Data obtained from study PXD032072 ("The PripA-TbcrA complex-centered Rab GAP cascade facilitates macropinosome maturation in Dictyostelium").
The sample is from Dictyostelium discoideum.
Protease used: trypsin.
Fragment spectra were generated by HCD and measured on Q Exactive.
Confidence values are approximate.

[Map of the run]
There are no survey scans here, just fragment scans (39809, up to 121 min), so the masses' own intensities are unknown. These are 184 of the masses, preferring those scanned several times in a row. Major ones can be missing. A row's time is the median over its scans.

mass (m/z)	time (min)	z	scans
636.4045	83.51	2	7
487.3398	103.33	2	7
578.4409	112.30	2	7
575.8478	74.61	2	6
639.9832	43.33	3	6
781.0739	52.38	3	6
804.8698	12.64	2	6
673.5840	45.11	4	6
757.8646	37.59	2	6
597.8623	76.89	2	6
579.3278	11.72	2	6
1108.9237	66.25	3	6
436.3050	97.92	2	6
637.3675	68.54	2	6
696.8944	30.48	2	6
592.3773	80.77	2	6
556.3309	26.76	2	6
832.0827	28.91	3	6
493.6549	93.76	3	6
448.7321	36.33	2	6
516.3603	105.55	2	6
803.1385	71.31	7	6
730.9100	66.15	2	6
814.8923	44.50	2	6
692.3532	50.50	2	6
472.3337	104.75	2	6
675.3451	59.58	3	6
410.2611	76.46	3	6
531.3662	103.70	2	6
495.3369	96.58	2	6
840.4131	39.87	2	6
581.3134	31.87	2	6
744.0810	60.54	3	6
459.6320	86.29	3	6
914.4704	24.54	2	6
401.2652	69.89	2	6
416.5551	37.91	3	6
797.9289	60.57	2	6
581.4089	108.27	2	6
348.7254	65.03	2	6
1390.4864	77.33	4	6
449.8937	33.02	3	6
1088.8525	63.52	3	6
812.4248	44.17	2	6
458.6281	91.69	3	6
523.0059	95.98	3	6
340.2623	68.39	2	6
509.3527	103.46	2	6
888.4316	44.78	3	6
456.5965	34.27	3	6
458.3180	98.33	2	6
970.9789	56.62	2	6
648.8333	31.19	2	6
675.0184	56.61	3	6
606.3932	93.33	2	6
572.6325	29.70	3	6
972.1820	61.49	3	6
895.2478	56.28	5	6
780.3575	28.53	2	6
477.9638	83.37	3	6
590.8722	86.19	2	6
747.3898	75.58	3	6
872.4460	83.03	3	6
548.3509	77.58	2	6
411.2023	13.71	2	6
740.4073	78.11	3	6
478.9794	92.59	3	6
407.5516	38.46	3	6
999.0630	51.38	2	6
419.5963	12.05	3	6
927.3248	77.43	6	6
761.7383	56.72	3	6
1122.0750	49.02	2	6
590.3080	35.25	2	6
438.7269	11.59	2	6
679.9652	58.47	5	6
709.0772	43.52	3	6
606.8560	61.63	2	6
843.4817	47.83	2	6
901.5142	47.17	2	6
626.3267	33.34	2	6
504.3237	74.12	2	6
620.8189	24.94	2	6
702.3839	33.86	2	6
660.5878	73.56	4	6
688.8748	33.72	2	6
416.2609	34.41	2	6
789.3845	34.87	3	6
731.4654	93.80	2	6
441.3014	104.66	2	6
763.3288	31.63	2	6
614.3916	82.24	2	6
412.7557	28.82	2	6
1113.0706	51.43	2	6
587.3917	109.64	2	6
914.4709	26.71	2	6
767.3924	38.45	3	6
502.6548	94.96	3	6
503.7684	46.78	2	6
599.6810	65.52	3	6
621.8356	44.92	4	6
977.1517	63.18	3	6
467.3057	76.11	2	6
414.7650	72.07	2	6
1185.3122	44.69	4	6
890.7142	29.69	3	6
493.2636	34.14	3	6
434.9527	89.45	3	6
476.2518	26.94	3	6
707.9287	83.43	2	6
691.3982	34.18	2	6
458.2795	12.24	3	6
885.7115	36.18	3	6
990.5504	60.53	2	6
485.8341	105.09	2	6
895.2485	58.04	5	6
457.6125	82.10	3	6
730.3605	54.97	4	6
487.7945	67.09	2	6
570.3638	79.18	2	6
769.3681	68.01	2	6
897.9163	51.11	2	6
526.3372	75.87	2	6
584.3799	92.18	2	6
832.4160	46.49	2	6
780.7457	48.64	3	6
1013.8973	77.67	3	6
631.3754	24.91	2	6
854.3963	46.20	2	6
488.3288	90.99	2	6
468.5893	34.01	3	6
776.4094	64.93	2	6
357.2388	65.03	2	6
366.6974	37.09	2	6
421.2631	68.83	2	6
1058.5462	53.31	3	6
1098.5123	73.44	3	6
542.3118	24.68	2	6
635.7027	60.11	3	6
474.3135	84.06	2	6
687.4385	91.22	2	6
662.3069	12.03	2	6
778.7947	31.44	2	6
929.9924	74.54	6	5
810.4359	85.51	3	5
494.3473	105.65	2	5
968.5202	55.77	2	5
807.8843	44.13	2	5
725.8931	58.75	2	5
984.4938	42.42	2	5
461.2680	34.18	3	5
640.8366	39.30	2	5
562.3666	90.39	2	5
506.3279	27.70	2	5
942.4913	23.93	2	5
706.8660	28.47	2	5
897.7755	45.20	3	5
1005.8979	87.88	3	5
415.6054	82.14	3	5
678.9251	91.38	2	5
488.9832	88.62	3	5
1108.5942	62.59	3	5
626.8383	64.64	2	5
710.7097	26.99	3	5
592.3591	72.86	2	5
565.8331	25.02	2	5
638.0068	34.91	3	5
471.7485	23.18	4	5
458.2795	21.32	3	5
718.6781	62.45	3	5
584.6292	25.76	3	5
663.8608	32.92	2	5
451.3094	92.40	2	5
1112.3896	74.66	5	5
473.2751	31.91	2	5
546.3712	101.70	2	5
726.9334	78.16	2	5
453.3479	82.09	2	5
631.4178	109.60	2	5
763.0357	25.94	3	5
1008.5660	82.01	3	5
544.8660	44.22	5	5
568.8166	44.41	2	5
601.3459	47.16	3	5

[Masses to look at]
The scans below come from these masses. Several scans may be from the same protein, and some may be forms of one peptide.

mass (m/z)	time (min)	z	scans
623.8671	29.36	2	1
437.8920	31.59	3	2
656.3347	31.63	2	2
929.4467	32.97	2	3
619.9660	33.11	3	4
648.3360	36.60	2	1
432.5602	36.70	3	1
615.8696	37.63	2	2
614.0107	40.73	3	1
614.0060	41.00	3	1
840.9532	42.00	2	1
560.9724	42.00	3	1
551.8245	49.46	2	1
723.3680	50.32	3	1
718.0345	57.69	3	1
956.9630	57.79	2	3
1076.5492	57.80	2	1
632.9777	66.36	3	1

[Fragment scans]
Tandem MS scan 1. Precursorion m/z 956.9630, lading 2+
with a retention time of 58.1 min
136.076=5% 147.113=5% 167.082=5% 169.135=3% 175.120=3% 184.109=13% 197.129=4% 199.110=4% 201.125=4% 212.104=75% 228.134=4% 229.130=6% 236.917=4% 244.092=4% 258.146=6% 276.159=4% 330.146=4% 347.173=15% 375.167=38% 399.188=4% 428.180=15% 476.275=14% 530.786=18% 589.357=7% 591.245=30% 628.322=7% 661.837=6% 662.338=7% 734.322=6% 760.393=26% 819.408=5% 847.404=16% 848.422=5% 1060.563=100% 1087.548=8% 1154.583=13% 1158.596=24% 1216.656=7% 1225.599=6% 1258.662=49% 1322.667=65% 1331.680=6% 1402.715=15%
Candidate sequences:
  TDPNYPAGFM(ox)DVISIEK: almost certain
Fragment matches:
ion	m/z
imm. Y	136.076
y1	147.113
y2-H2O	258.146
y2	276.159
internal PNY	375.167
b4	428.180
y4	476.275
y5	589.357
b5	591.245
y12++	661.837
y12++ isotope	662.338
y10	1154.583
y11	1225.599
y12	1322.667

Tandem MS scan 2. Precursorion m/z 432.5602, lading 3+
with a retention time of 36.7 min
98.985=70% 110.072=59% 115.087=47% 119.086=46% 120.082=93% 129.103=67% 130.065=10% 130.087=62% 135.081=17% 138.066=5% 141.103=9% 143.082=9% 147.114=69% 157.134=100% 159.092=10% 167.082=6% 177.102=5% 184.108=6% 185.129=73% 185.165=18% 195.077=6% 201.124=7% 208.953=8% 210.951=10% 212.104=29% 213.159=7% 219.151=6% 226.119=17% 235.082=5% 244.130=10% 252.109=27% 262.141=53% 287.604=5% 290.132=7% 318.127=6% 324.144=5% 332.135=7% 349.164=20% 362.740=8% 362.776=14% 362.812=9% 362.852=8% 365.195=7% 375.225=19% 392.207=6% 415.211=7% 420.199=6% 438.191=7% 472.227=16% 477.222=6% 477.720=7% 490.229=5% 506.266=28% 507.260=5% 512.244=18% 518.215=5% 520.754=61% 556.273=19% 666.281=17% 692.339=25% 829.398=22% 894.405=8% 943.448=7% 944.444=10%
Candidate sequences:
  LAAPNHWMLDK: almost certain
Fragment matches:
ion	m/z
imm. H	110.072
internal AA-CO	115.087
y1-H2O	129.103
y1-NH3	130.087
internal AA	143.082
y1	147.114
a2	157.134
imm. W	159.092
internal PN-CO	184.108
b2	185.129
internal PN	212.104
y2-H2O	244.130
internal NH	252.109
y2	262.141
internal WM-CO	290.132
internal WM	318.127
internal HW	324.144
internal PNH	349.164
y3	375.225
y6++	415.211
internal APNH	420.199
internal NHW	438.191
y7++	472.227
y4	506.266
y8-NH3++	512.244
y8++	520.754
y9++	556.273
internal PNHWM	666.281
y5	692.339
y6	829.398
y7	943.448

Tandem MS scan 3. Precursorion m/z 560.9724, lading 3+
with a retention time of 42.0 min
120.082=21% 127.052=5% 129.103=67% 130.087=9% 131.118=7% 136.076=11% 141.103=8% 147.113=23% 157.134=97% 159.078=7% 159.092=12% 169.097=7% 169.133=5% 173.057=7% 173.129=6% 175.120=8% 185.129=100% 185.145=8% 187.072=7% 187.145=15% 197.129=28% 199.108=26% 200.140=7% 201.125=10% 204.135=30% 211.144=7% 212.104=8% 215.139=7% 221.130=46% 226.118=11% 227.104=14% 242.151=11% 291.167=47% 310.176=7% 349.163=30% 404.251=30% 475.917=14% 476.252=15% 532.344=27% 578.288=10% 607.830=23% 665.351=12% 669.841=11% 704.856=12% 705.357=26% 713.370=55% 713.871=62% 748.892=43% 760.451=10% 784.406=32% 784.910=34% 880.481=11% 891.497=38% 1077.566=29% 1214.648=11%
Against scan 2, this peptide measures about 385.24 Da heavier. Shared peaks include that scan's b2 and y1. Shifted by that mass, divided by the ion's charge: scan 2's y3 to 760.451 (y7 here), y4 to 891.497 (y8 here), y5 to 1077.566 (y9 here), y6 to 1214.648 (y10 here), y6++ to 607.830 (y10++ here).
Candidate sequences:
  LAAPNHWMLDKLSGK: almost certain
Fragment matches:
ion	m/z
y1-H2O	129.103
y1-NH3	130.087
internal AP-CO	141.103
y1	147.113
a2	157.134
imm. W	159.092
internal AP	169.097
internal LS-CO	173.129
b2	185.129
internal LS	201.125
y2	204.135
internal PN	212.104
y3	291.167
internal PNH	349.163
y4	404.251
y12+++	475.917
y12+++ isotope	476.252
y5	532.344
y10++	607.830
y12-NH3++	704.856
y12++	713.370
y12++ isotope	713.871
y13++	748.892
y7	760.451
y14++	784.406
y14++ isotope	784.910
y8	891.497
y9	1077.566
y10	1214.648

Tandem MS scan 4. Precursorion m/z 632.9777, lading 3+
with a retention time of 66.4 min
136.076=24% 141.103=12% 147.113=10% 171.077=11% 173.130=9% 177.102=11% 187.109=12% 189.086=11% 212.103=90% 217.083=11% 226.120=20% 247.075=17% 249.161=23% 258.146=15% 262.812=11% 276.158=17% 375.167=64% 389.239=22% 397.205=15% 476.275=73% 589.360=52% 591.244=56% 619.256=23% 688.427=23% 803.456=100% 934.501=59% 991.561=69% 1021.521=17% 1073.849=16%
Relative to scan 1, the neutral mass is about 16.00 Da lighter. Shared peaks include that scan's b5, y1, y2, y4 and y5.
Candidate sequences:
  TDPNYPAGFMDVISIEK: almost certain
Fragment matches:
ion	m/z
imm. Y	136.076
y1	147.113
a2	189.086
internal PN	212.103
b2	217.083
internal PAG	226.120
internal MD	247.075
y2-H2O	258.146
y2	276.158
internal PNY	375.167
y3	389.239
y4	476.275
y5	589.360
b5	591.244
internal PAGFMD	619.256
y6	688.427
y7	803.456
y8	934.501

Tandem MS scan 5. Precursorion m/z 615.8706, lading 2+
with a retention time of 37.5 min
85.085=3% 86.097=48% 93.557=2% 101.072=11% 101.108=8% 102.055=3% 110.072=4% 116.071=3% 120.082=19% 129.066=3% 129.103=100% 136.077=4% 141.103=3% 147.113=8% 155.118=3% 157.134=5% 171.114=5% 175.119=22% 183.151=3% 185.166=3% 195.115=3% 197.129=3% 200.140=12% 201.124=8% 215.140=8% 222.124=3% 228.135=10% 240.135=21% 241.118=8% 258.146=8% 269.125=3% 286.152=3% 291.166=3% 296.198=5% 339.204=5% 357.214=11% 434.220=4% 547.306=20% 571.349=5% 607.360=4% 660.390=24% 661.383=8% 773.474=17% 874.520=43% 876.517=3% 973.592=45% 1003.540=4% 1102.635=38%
Candidate sequences:
  KEVTLILMQR: almost certain
Fragment matches:
ion	m/z
imm. L/I	86.097
imm. Q	101.072
a1	101.108
imm. E	102.055
y1	175.119
internal TL-H2O	197.129
internal VT	201.124
internal TL	215.140
b2-H2O	240.135
b2-NH3	241.118
b2	258.146
y2-NH3	286.152
b3-H2O	339.204
b3	357.214
y3	434.220
y4	547.306
b5	571.349
precursor-NH3++	607.360
y5	660.390
y6	773.474
y7	874.520
y8	973.592
y9	1102.635

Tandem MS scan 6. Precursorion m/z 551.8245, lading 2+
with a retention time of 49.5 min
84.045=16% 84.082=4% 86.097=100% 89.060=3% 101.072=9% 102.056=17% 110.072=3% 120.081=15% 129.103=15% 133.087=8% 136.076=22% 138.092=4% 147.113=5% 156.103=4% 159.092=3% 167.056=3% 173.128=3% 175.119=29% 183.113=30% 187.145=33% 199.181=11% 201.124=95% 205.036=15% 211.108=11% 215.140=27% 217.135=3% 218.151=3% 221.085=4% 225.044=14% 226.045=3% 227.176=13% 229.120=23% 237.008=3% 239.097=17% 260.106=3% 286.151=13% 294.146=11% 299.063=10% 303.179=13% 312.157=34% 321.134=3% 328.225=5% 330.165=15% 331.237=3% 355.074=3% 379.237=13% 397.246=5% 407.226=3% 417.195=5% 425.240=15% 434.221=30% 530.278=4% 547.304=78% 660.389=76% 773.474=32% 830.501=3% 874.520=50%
Relative to scan 5, the neutral mass is about 128.09 Da lighter. Recurring here: scan 5's y1, y3, y4, y5, y6 and y7. Moved by the same mass: scan 5's b3 to 229.120 (b2 here).
Candidate sequences:
  EVTLILMQR: almost certain
Fragment matches:
ion	m/z
imm. E-H2O	84.045
imm. L/I	86.097
imm. Q	101.072
a1	102.056
y1	175.119
internal TL-CO	187.145
internal LI-CO	199.181
a2	201.124
b2-H2O	211.108
internal TL	215.140
internal LI	227.176
b2	229.120
internal MQ	260.106
y2-NH3	286.151
y2	303.179
b3-H2O	312.157
internal TLI	328.225
b3	330.165
y3-NH3	417.195
b4-H2O	425.240
y3	434.221
y4-NH3	530.278
y4	547.304
y5	660.389
y6	773.474
y7	874.520

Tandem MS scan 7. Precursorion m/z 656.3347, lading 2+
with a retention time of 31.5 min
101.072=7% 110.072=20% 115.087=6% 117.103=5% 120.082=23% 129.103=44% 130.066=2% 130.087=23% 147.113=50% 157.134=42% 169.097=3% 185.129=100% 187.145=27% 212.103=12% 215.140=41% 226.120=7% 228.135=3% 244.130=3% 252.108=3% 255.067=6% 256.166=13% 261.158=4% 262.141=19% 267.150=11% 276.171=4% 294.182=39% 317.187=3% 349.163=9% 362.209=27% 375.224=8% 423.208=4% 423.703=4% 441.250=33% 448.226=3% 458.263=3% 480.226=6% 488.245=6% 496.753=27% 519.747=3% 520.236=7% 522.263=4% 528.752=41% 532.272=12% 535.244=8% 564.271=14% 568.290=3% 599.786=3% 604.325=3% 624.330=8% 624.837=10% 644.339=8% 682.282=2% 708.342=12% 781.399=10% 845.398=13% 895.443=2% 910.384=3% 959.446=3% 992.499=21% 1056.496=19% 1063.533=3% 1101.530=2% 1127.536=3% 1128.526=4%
Compared with scan 2, the neutral mass is about 16.00 Da heavier. Shared peaks include scan 2's b2, y1, y2 and y3. Moved by the same mass, divided by the ion's charge: scan 2's y4 to 522.263, y5 to 708.342, y6 to 845.398, y6++ to 423.208, y7 to 959.446.
Candidate sequences:
  LAAPNHWM(ox)LDK: almost certain
Fragment matches:
ion	m/z
imm. H	110.072
y1-H2O	129.103
y1-NH3	130.087
y1	147.113
a2	157.134
internal AP	169.097
b2	185.129
internal PN	212.103
y2-H2O	244.130
internal NH	252.108
b3	256.166
y2	262.141
internal PNH	349.163
y3	375.224
y6++	423.208
y7-CH4SO++	448.226
y4-CH4SO	458.263
y7++	480.226
y8-CH4SO++	496.753
y8-H2O++	519.747
y8-NH3++	520.236
y4	522.263
y8++	528.752
y9-CH4SO++	532.272
internal PNHW	535.244
y9++	564.271
y10++	599.786
b6	604.325
precursor-CH4SO++	624.330
precursor-CH4SO++ isotope	624.837
y5-CH4SO	644.339
internal PNHWM(ox)	682.282
y5	708.342
y6-CH4SO	781.399
y6	845.398
y7-CH4SO	895.443
y7	959.446
y8-CH4SO	992.499
y8	1056.496
y9-CH4SO	1063.533
y9	1127.536

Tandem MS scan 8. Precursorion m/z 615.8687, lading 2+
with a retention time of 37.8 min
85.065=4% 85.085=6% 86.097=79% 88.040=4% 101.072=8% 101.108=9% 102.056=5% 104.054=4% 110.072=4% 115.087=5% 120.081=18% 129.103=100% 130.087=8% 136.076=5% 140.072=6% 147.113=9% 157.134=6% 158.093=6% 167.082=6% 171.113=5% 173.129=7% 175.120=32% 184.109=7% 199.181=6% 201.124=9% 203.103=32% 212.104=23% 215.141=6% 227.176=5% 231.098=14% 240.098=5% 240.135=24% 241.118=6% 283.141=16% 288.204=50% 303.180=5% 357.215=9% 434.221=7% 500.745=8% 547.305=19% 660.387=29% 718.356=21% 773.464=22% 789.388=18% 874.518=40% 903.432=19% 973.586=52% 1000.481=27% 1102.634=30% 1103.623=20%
The same precursor as scan 5 and at about the same time. The peaks in common include that scan's y1, y3, y4, y5, y6, y7, y8 and y9.
Candidate sequences:
  KEVTLILMQR: almost certain
Fragment matches:
ion	m/z
imm. L/I	86.097
imm. Q	101.072
a1	101.108
imm. E	102.056
imm. M	104.054
y1-NH3	158.093
internal VT-CO	173.129
y1	175.120
internal LI-CO	199.181
internal VT	201.124
internal TL	215.141
internal LI	227.176
b2-H2O	240.135
b2-NH3	241.118
y2	303.180
b3	357.215
y3	434.221
y4	547.305
y5	660.387
y6	773.464
y7	874.518
y8	973.586
y9	1102.634

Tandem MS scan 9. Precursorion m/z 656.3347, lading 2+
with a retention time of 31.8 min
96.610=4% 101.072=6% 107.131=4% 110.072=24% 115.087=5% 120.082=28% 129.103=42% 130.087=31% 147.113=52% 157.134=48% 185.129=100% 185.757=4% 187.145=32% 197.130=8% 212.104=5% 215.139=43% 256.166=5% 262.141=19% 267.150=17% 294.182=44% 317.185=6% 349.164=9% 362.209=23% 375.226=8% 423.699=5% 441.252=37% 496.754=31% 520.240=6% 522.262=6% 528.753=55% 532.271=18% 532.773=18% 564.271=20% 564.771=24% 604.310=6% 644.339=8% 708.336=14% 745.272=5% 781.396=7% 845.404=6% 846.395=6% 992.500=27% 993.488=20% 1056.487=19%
Same precursor as scan 7 and at about the same time. Shared peaks include that scan's y2, y3, y4, y5, y6, y8, y8++ and y9++.
Candidate sequences:
  LAAPNHWM(ox)LDK: almost certain
Fragment matches:
ion	m/z
imm. H	110.072
y1-H2O	129.103
y1-NH3	130.087
y1	147.113
a2	157.134
b2	185.129
internal PN	212.104
b3	256.166
y2	262.141
internal PNH	349.164
y3	375.226
y8-CH4SO++	496.754
y8-NH3++	520.240
y4	522.262
y8++	528.753
y9-CH4SO++	532.271
y9-CH4SO++ isotope	532.773
y9++	564.271
y9++ isotope	564.771
y5-CH4SO	644.339
y5	708.336
y6	845.404
y8-CH4SO	992.500
y8	1056.487

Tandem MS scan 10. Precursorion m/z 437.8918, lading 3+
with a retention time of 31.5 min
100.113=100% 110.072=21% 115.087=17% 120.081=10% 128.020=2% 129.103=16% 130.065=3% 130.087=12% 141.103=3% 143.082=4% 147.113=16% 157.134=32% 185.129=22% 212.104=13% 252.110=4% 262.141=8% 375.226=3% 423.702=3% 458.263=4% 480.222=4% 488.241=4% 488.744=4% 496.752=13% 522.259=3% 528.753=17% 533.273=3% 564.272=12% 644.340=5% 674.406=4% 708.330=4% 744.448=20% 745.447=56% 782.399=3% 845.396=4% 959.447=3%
Same neutral mass as scan 7, at another charge and at about the same time. Recurring here: that scan's y3, y4, y5, y6, y7, y7++, y8++ and y9++.
Candidate sequences:
  LAAPNHWM(ox)LDK: almost certain
Fragment matches:
ion	m/z
imm. H	110.072
y1-H2O	129.103
y1-NH3	130.087
y1	147.113
a2	157.134
b2	185.129
y2	262.141
y3	375.226
y4-CH4SO	458.263
y7++	480.222
y8-CH4SO++	496.752
y4	522.259
y8++	528.753
y9++	564.272
y5-CH4SO	644.340
y5	708.330
y6	845.396
y7	959.447

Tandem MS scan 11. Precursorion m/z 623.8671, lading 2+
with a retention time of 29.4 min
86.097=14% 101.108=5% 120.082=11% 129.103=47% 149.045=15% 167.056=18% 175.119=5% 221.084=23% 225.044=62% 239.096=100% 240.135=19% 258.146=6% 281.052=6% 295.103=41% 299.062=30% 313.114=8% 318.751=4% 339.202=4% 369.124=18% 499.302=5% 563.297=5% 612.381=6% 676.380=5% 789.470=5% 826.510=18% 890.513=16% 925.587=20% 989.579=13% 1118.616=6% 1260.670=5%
Relative to scan 5, the neutral mass is about 15.99 Da heavier. Shared peaks include scan 5's b2 and y1. Shifted by that mass: scan 5's y4 to 563.297, y5 to 676.380, y6 to 789.470, y7 to 890.513, y8 to 989.579.
Candidate sequences:
  KEVTLILM(ox)QR: almost certain
Fragment matches:
ion	m/z
imm. L/I	86.097
a1	101.108
y1	175.119
b2-H2O	240.135
b2	258.146
b3-H2O	339.202
y4-CH4SO	499.302
y4	563.297
y5-CH4SO	612.381
y5	676.380
y6	789.470
y7-CH4SO	826.510
y7	890.513
y8-CH4SO	925.587
y8	989.579
y9	1118.616

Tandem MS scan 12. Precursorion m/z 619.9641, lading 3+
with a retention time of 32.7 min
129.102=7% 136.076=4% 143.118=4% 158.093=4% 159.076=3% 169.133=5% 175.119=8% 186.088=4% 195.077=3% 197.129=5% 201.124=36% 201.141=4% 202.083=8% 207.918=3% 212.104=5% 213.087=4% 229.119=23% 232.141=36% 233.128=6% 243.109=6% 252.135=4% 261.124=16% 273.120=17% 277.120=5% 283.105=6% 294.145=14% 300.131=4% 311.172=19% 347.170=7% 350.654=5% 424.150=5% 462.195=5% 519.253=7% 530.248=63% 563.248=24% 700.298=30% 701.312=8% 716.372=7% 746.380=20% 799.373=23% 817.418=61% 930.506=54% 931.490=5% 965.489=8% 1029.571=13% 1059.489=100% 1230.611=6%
Candidate sequences:
  VETGNQGIPYVHTDDGR: almost certain
Fragment matches:
ion	m/z
imm. Y	136.076
y1-NH3	158.093
internal TG	159.076
y1	175.119
internal QG	186.088
a2	201.124
b2	229.119
y2	232.141
internal PY-CO	233.128
internal NQ	243.109
internal PY	261.124
y5-H2O++	273.120
internal GNQ	300.131
y3	347.170
y6++	350.654
y4	462.195
y9++	530.248
y5	563.248
y6	700.298
y7	799.373
y9	1059.489

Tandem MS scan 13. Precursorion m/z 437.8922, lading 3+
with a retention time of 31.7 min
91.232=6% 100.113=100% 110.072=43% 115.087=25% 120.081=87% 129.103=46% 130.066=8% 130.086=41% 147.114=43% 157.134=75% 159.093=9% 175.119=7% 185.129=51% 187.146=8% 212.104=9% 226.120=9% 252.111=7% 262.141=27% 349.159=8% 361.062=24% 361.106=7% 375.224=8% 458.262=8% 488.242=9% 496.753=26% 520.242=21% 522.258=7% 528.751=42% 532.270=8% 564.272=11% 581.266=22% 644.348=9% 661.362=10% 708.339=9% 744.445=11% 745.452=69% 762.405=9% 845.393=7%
Same neutral mass as scan 7, at another charge and at about the same time. Recurring here: that scan's y1, y2, y3, y4, y5, y6, y8++ and y9++.
Candidate sequences:
  LAAPNHWM(ox)LDK: almost certain
Fragment matches:
ion	m/z
imm. H	110.072
y1-H2O	129.103
y1-NH3	130.086
y1	147.114
a2	157.134
imm. W	159.093
b2	185.129
internal PN	212.104
internal NH	252.111
y2	262.141
y3	375.224
y4-CH4SO	458.262
y8-CH4SO++	496.753
y8-NH3++	520.242
y4	522.258
y8++	528.751
y9-CH4SO++	532.270
y9++	564.272
y5	708.339
y6	845.393

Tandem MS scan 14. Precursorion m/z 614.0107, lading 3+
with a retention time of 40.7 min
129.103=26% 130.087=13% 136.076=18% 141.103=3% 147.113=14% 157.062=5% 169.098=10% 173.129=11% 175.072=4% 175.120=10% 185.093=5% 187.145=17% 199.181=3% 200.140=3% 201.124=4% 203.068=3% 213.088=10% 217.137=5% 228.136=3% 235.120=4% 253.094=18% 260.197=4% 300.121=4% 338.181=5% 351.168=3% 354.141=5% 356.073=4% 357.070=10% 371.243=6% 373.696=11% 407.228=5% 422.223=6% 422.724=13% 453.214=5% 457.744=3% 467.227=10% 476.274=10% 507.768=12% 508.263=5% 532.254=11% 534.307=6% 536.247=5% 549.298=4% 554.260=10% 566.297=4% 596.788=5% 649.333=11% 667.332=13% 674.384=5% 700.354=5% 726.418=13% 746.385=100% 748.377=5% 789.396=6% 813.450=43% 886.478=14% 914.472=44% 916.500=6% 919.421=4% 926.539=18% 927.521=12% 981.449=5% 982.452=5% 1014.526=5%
Candidate sequences:
  TIRYPDPAISIHDTIK: almost certain
Fragment matches:
ion	m/z
y1-H2O	129.103
y1-NH3	130.087
imm. Y	136.076
internal PA-CO	141.103
y1	147.113
internal PA	169.098
internal IS-CO	173.129
internal PD-CO	185.093
a2	187.145
internal IS	201.124
internal PD	213.088
internal HD	253.094
y2	260.197
internal HDT	354.141
b3	371.243
b6++	373.696
y7++	407.228
b7++	422.223
internal SIHD	453.214
b8++	457.744
internal IHDT	467.227
y4	476.274
internal RYPD	532.254
b4	534.307
y6	726.418
b6	746.385
y7	813.450
a8	886.478
b8	914.472
y8	926.539

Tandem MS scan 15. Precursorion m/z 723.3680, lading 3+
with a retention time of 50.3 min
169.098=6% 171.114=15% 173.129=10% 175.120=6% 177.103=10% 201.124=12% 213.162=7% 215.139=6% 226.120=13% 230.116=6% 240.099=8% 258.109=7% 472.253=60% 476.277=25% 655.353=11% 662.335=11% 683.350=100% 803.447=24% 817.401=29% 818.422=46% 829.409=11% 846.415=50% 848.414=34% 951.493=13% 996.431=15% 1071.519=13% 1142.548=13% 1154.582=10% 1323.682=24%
Relative to scan 1, the neutral mass is about 255.17 Da heavier. Shared peaks include scan 1's y4 and y10. Moved by the same mass: scan 1's b4 to 683.350 (b6 here), b5 to 846.415 (b7 here).
Candidate sequences:
  VRTDPNYPAGFM(ox)DVISIEK: highly likely
Fragment matches:
ion	m/z
internal PA	169.098
internal IS-CO	173.129
internal IS	201.124
internal VI	213.162
internal PAG	226.120
b4	472.253
y4	476.277
a6	655.353
b6	683.350
y7	803.447
a7	818.422
b7	846.415
b10	1071.519
y10	1154.582

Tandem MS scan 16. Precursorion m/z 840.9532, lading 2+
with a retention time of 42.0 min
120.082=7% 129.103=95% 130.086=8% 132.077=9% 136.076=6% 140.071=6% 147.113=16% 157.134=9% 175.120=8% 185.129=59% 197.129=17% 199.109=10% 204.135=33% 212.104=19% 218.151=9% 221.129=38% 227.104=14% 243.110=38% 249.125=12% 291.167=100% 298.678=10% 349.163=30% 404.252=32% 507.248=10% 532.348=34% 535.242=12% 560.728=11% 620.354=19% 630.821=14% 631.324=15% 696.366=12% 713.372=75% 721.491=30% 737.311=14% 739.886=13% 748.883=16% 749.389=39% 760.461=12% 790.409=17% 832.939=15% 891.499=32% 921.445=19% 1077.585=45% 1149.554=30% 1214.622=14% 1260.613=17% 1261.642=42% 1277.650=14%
Same neutral mass as scan 3, at another charge and at about the same time. Recurring here: scan 3's y3, y4, y5, y7, y8, y9, y12++ and y13++.
Candidate sequences:
  LAAPNHWMLDKLSGK: almost certain
Fragment matches:
ion	m/z
y1-H2O	129.103
y1-NH3	130.086
y1	147.113
a2	157.134
b2	185.129
y2	204.135
internal PN	212.104
y3	291.167
internal PNH	349.163
y4	404.252
y5	532.348
internal PNHW	535.242
b11-NH3++	630.821
b11-NH3++ isotope	631.324
y12++	713.372
y13-H2O++	739.886
y13++	748.883
y7	760.461
b7	790.409
y8	891.499
b8	921.445
y9	1077.585
b10	1149.554
b11-NH3	1260.613
b11	1277.650

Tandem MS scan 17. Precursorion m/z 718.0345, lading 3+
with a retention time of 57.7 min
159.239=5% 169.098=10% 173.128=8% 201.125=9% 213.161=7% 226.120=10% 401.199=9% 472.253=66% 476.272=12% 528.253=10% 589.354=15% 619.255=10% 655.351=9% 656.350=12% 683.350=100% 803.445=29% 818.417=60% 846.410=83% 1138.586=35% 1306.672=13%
Compared with scan 15, the neutral mass is about 16.00 Da lighter. The peaks in common include that scan's b4, b6, b7, y4 and y7. Moved by the same mass: scan 15's y10 to 1138.586.
Candidate sequences:
  VRTDPNYPAGFMDVISIEK: highly likely
Fragment matches:
ion	m/z
internal PA	169.098
internal IS-CO	173.128
internal IS	201.125
internal VI	213.161
internal PAG	226.120
b4	472.253
y4	476.272
y5	589.354
internal PAGFMD	619.255
a6	655.351
b6	683.350
y7	803.445
a7	818.417
b7	846.410
y10	1138.586
y12	1306.672

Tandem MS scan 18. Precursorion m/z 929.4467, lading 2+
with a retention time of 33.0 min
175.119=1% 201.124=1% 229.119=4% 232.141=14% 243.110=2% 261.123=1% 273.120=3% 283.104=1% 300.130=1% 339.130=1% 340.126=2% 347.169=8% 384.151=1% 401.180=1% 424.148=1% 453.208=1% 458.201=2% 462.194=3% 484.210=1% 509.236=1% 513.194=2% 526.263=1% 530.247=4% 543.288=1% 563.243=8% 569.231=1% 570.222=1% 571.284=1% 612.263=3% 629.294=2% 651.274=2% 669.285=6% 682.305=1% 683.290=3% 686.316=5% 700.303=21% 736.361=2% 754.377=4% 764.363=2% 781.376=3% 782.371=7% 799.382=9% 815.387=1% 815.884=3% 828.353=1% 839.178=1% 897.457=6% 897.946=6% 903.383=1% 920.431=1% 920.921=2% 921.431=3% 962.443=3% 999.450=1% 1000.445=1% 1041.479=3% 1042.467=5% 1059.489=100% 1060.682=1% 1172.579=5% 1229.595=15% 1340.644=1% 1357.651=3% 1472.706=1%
The same neutral mass as scan 12, in a different charge state and at about the same time. Shared peaks include scan 12's y1, y2, y3, y4, y5, y6, y9 and y9++.
Candidate sequences:
  VETGNQGIPYVHTDDGR: almost certain
Fragment matches:
ion	m/z
y1	175.119
a2	201.124
b2	229.119
y2	232.141
internal NQ	243.110
internal PY	261.123
internal TGN	273.120
internal GNQ	300.130
y3	347.169
internal TGNQ	401.180
internal VHTD	453.208
y4	462.194
b5-NH3	484.210
y9++	530.247
y5	563.243
b6-NH3	612.263
b6	629.294
b7-NH3	669.285
b7	686.316
y6	700.303
y13++	736.361
b8-NH3	782.371
y15++	815.387
precursor-H2O++	920.431
precursor-NH3++	920.921
y8	962.443
y9	1059.489
y10	1172.579
y11	1229.595
y12	1357.651

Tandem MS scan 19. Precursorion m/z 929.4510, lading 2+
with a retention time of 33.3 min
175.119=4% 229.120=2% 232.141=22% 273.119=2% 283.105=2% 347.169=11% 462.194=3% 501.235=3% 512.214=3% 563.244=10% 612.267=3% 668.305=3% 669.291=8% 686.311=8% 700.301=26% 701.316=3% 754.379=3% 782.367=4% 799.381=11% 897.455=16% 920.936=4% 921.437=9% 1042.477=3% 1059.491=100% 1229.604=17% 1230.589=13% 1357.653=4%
Same precursor as scan 18 and at about the same time. The peaks in common include scan 18's y1, y2, y3, y4, y5, y6, y11 and y12.
Candidate sequences:
  VETGNQGIPYVHTDDGR: almost certain
Fragment matches:
ion	m/z
y1	175.119
b2	229.120
y2	232.141
internal TGN	273.119
y3	347.169
y4	462.194
b5	501.235
y5	563.244
b6-NH3	612.267
b7-H2O	668.305
b7-NH3	669.291
b7	686.311
y6	700.301
b8-NH3	782.367
precursor-NH3++	920.936
b10-NH3	1042.477
y11	1229.604
y12	1357.653

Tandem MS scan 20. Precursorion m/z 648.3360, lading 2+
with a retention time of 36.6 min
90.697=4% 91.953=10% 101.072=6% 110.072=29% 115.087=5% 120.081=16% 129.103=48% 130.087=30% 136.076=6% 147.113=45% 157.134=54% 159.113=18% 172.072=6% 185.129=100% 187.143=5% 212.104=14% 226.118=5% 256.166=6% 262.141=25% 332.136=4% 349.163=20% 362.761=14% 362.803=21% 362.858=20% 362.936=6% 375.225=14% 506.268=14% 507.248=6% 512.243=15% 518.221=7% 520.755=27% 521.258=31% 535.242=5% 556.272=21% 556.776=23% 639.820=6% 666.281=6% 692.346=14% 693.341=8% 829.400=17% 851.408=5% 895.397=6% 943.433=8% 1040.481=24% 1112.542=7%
Same neutral mass as scan 2, at another charge and at about the same time. Recurring here: that scan's y1, y2, y3, y4, y5, y6, y8++ and y9++.
Candidate sequences:
  LAAPNHWMLDK: almost certain
Fragment matches:
ion	m/z
imm. H	110.072
y1-H2O	129.103
y1-NH3	130.087
y1	147.113
a2	157.134
b2	185.129
internal PN	212.104
b3	256.166
y2	262.141
internal PNH	349.163
y3	375.225
y4	506.268
y8-NH3++	512.243
y8++	520.755
y8++ isotope	521.258
internal PNHW	535.242
y9++	556.272
y9++ isotope	556.776
precursor-NH3++	639.820
internal PNHWM	666.281
y5	692.346
y6	829.400

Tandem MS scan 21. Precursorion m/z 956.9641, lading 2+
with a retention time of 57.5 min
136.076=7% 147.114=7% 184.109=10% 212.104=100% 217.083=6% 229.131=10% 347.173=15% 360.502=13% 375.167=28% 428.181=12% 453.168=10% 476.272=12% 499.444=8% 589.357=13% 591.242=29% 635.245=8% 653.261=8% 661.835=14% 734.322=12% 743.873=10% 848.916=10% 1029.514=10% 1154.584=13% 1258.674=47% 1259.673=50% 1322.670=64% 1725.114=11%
Same precursor as scan 1. Shared peaks include scan 1's b4, b5, y1, y4, y5, y10, y12 and y12++.
Candidate sequences:
  TDPNYPAGFM(ox)DVISIEK: highly likely
Fragment matches:
ion	m/z
imm. Y	136.076
y1	147.114
b2	217.083
internal PNY	375.167
b4	428.181
y4	476.272
y5	589.357
b5	591.242
y12++	661.835
y15++	848.916
y10	1154.584
y12-CH4SO	1258.674
y12-CH4SO isotope	1259.673
y12	1322.670

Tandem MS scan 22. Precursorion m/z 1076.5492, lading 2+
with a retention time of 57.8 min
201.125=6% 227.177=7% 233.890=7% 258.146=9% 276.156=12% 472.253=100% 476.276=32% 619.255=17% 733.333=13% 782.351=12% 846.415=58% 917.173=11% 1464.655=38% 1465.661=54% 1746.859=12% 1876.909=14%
The same neutral mass as scan 17, in a different charge state and at about the same time. Recurring here: that scan's b4, b7 and y4.
Candidate sequences:
  VRTDPNYPAGFMDVISIEK: highly likely
Fragment matches:
ion	m/z
internal IS	201.125
y2-H2O	258.146
y2	276.156
b4	472.253
y4	476.276
internal PAGFMD	619.255
b7	846.415
b13	1464.655
b13 isotope	1465.661
b17	1876.909

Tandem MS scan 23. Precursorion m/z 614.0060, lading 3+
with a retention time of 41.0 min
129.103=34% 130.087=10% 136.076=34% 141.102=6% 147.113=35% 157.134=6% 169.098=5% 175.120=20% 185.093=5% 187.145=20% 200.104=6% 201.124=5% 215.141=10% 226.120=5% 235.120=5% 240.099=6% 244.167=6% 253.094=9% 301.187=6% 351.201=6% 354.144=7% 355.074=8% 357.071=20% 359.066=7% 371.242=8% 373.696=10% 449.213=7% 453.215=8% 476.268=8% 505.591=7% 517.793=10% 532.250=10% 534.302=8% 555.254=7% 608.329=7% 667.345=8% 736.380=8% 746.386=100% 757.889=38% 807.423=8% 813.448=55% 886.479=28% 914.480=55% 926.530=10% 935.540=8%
The same precursor as scan 14 and at about the same time. Recurring here: that scan's b4, b6, b6++, b8, y1, y4, y7 and y8.
Candidate sequences:
  TIRYPDPAISIHDTIK: almost certain
Fragment matches:
ion	m/z
y1-H2O	129.103
y1-NH3	130.087
imm. Y	136.076
internal PA-CO	141.102
y1	147.113
internal PA	169.098
a2	187.145
internal IS	201.124
b2	215.141
internal HD	253.094
internal HDT	354.144
b3	371.242
b6++	373.696
y4	476.268
internal RYPD	532.250
b4	534.302
precursor-NH3+++	608.329
b6	746.386
y7	813.448
a8	886.479
b8	914.480
y8	926.530

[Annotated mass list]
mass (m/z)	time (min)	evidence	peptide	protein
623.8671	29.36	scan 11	KEVTLILM(ox)QR	rps4
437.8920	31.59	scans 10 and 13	LAAPNHWM(ox)LDK	rps4
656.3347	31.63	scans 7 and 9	LAAPNHWM(ox)LDK	rps4
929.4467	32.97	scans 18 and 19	VETGNQGIPYVHTDDGR	rps4
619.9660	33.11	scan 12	VETGNQGIPYVHTDDGR	rps4
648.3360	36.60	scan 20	LAAPNHWMLDK	rps4
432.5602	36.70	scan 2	LAAPNHWMLDK	rps4
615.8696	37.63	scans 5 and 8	KEVTLILMQR	rps4
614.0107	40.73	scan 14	TIRYPDPAISIHDTIK	rps4
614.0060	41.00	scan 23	TIRYPDPAISIHDTIK	rps4
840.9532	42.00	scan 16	LAAPNHWMLDKLSGK	rps4
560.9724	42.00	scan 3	LAAPNHWMLDKLSGK	rps4
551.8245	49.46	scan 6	EVTLILMQR	rps4
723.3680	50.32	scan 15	VRTDPNYPAGFM(ox)DVISIEK	rps4
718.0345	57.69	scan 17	VRTDPNYPAGFMDVISIEK	rps4
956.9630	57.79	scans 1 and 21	TDPNYPAGFM(ox)DVISIEK	rps4
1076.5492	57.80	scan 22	VRTDPNYPAGFMDVISIEK	rps4
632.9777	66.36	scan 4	TDPNYPAGFMDVISIEK	rps4

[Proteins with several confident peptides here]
- Scans 1, 2, 3, 4, 5, 6, 7, 8, 9, 10, 11, 12, 13, 14, 15, 16, 17, 18, 19, 20, 21, 22 and 23: 8 peptides of Small ribosomal subunit protein eS4 (rps4, P51405). These scans cover residues 12-26, 59-68, 76-94 and 129-161 of its 267 residues.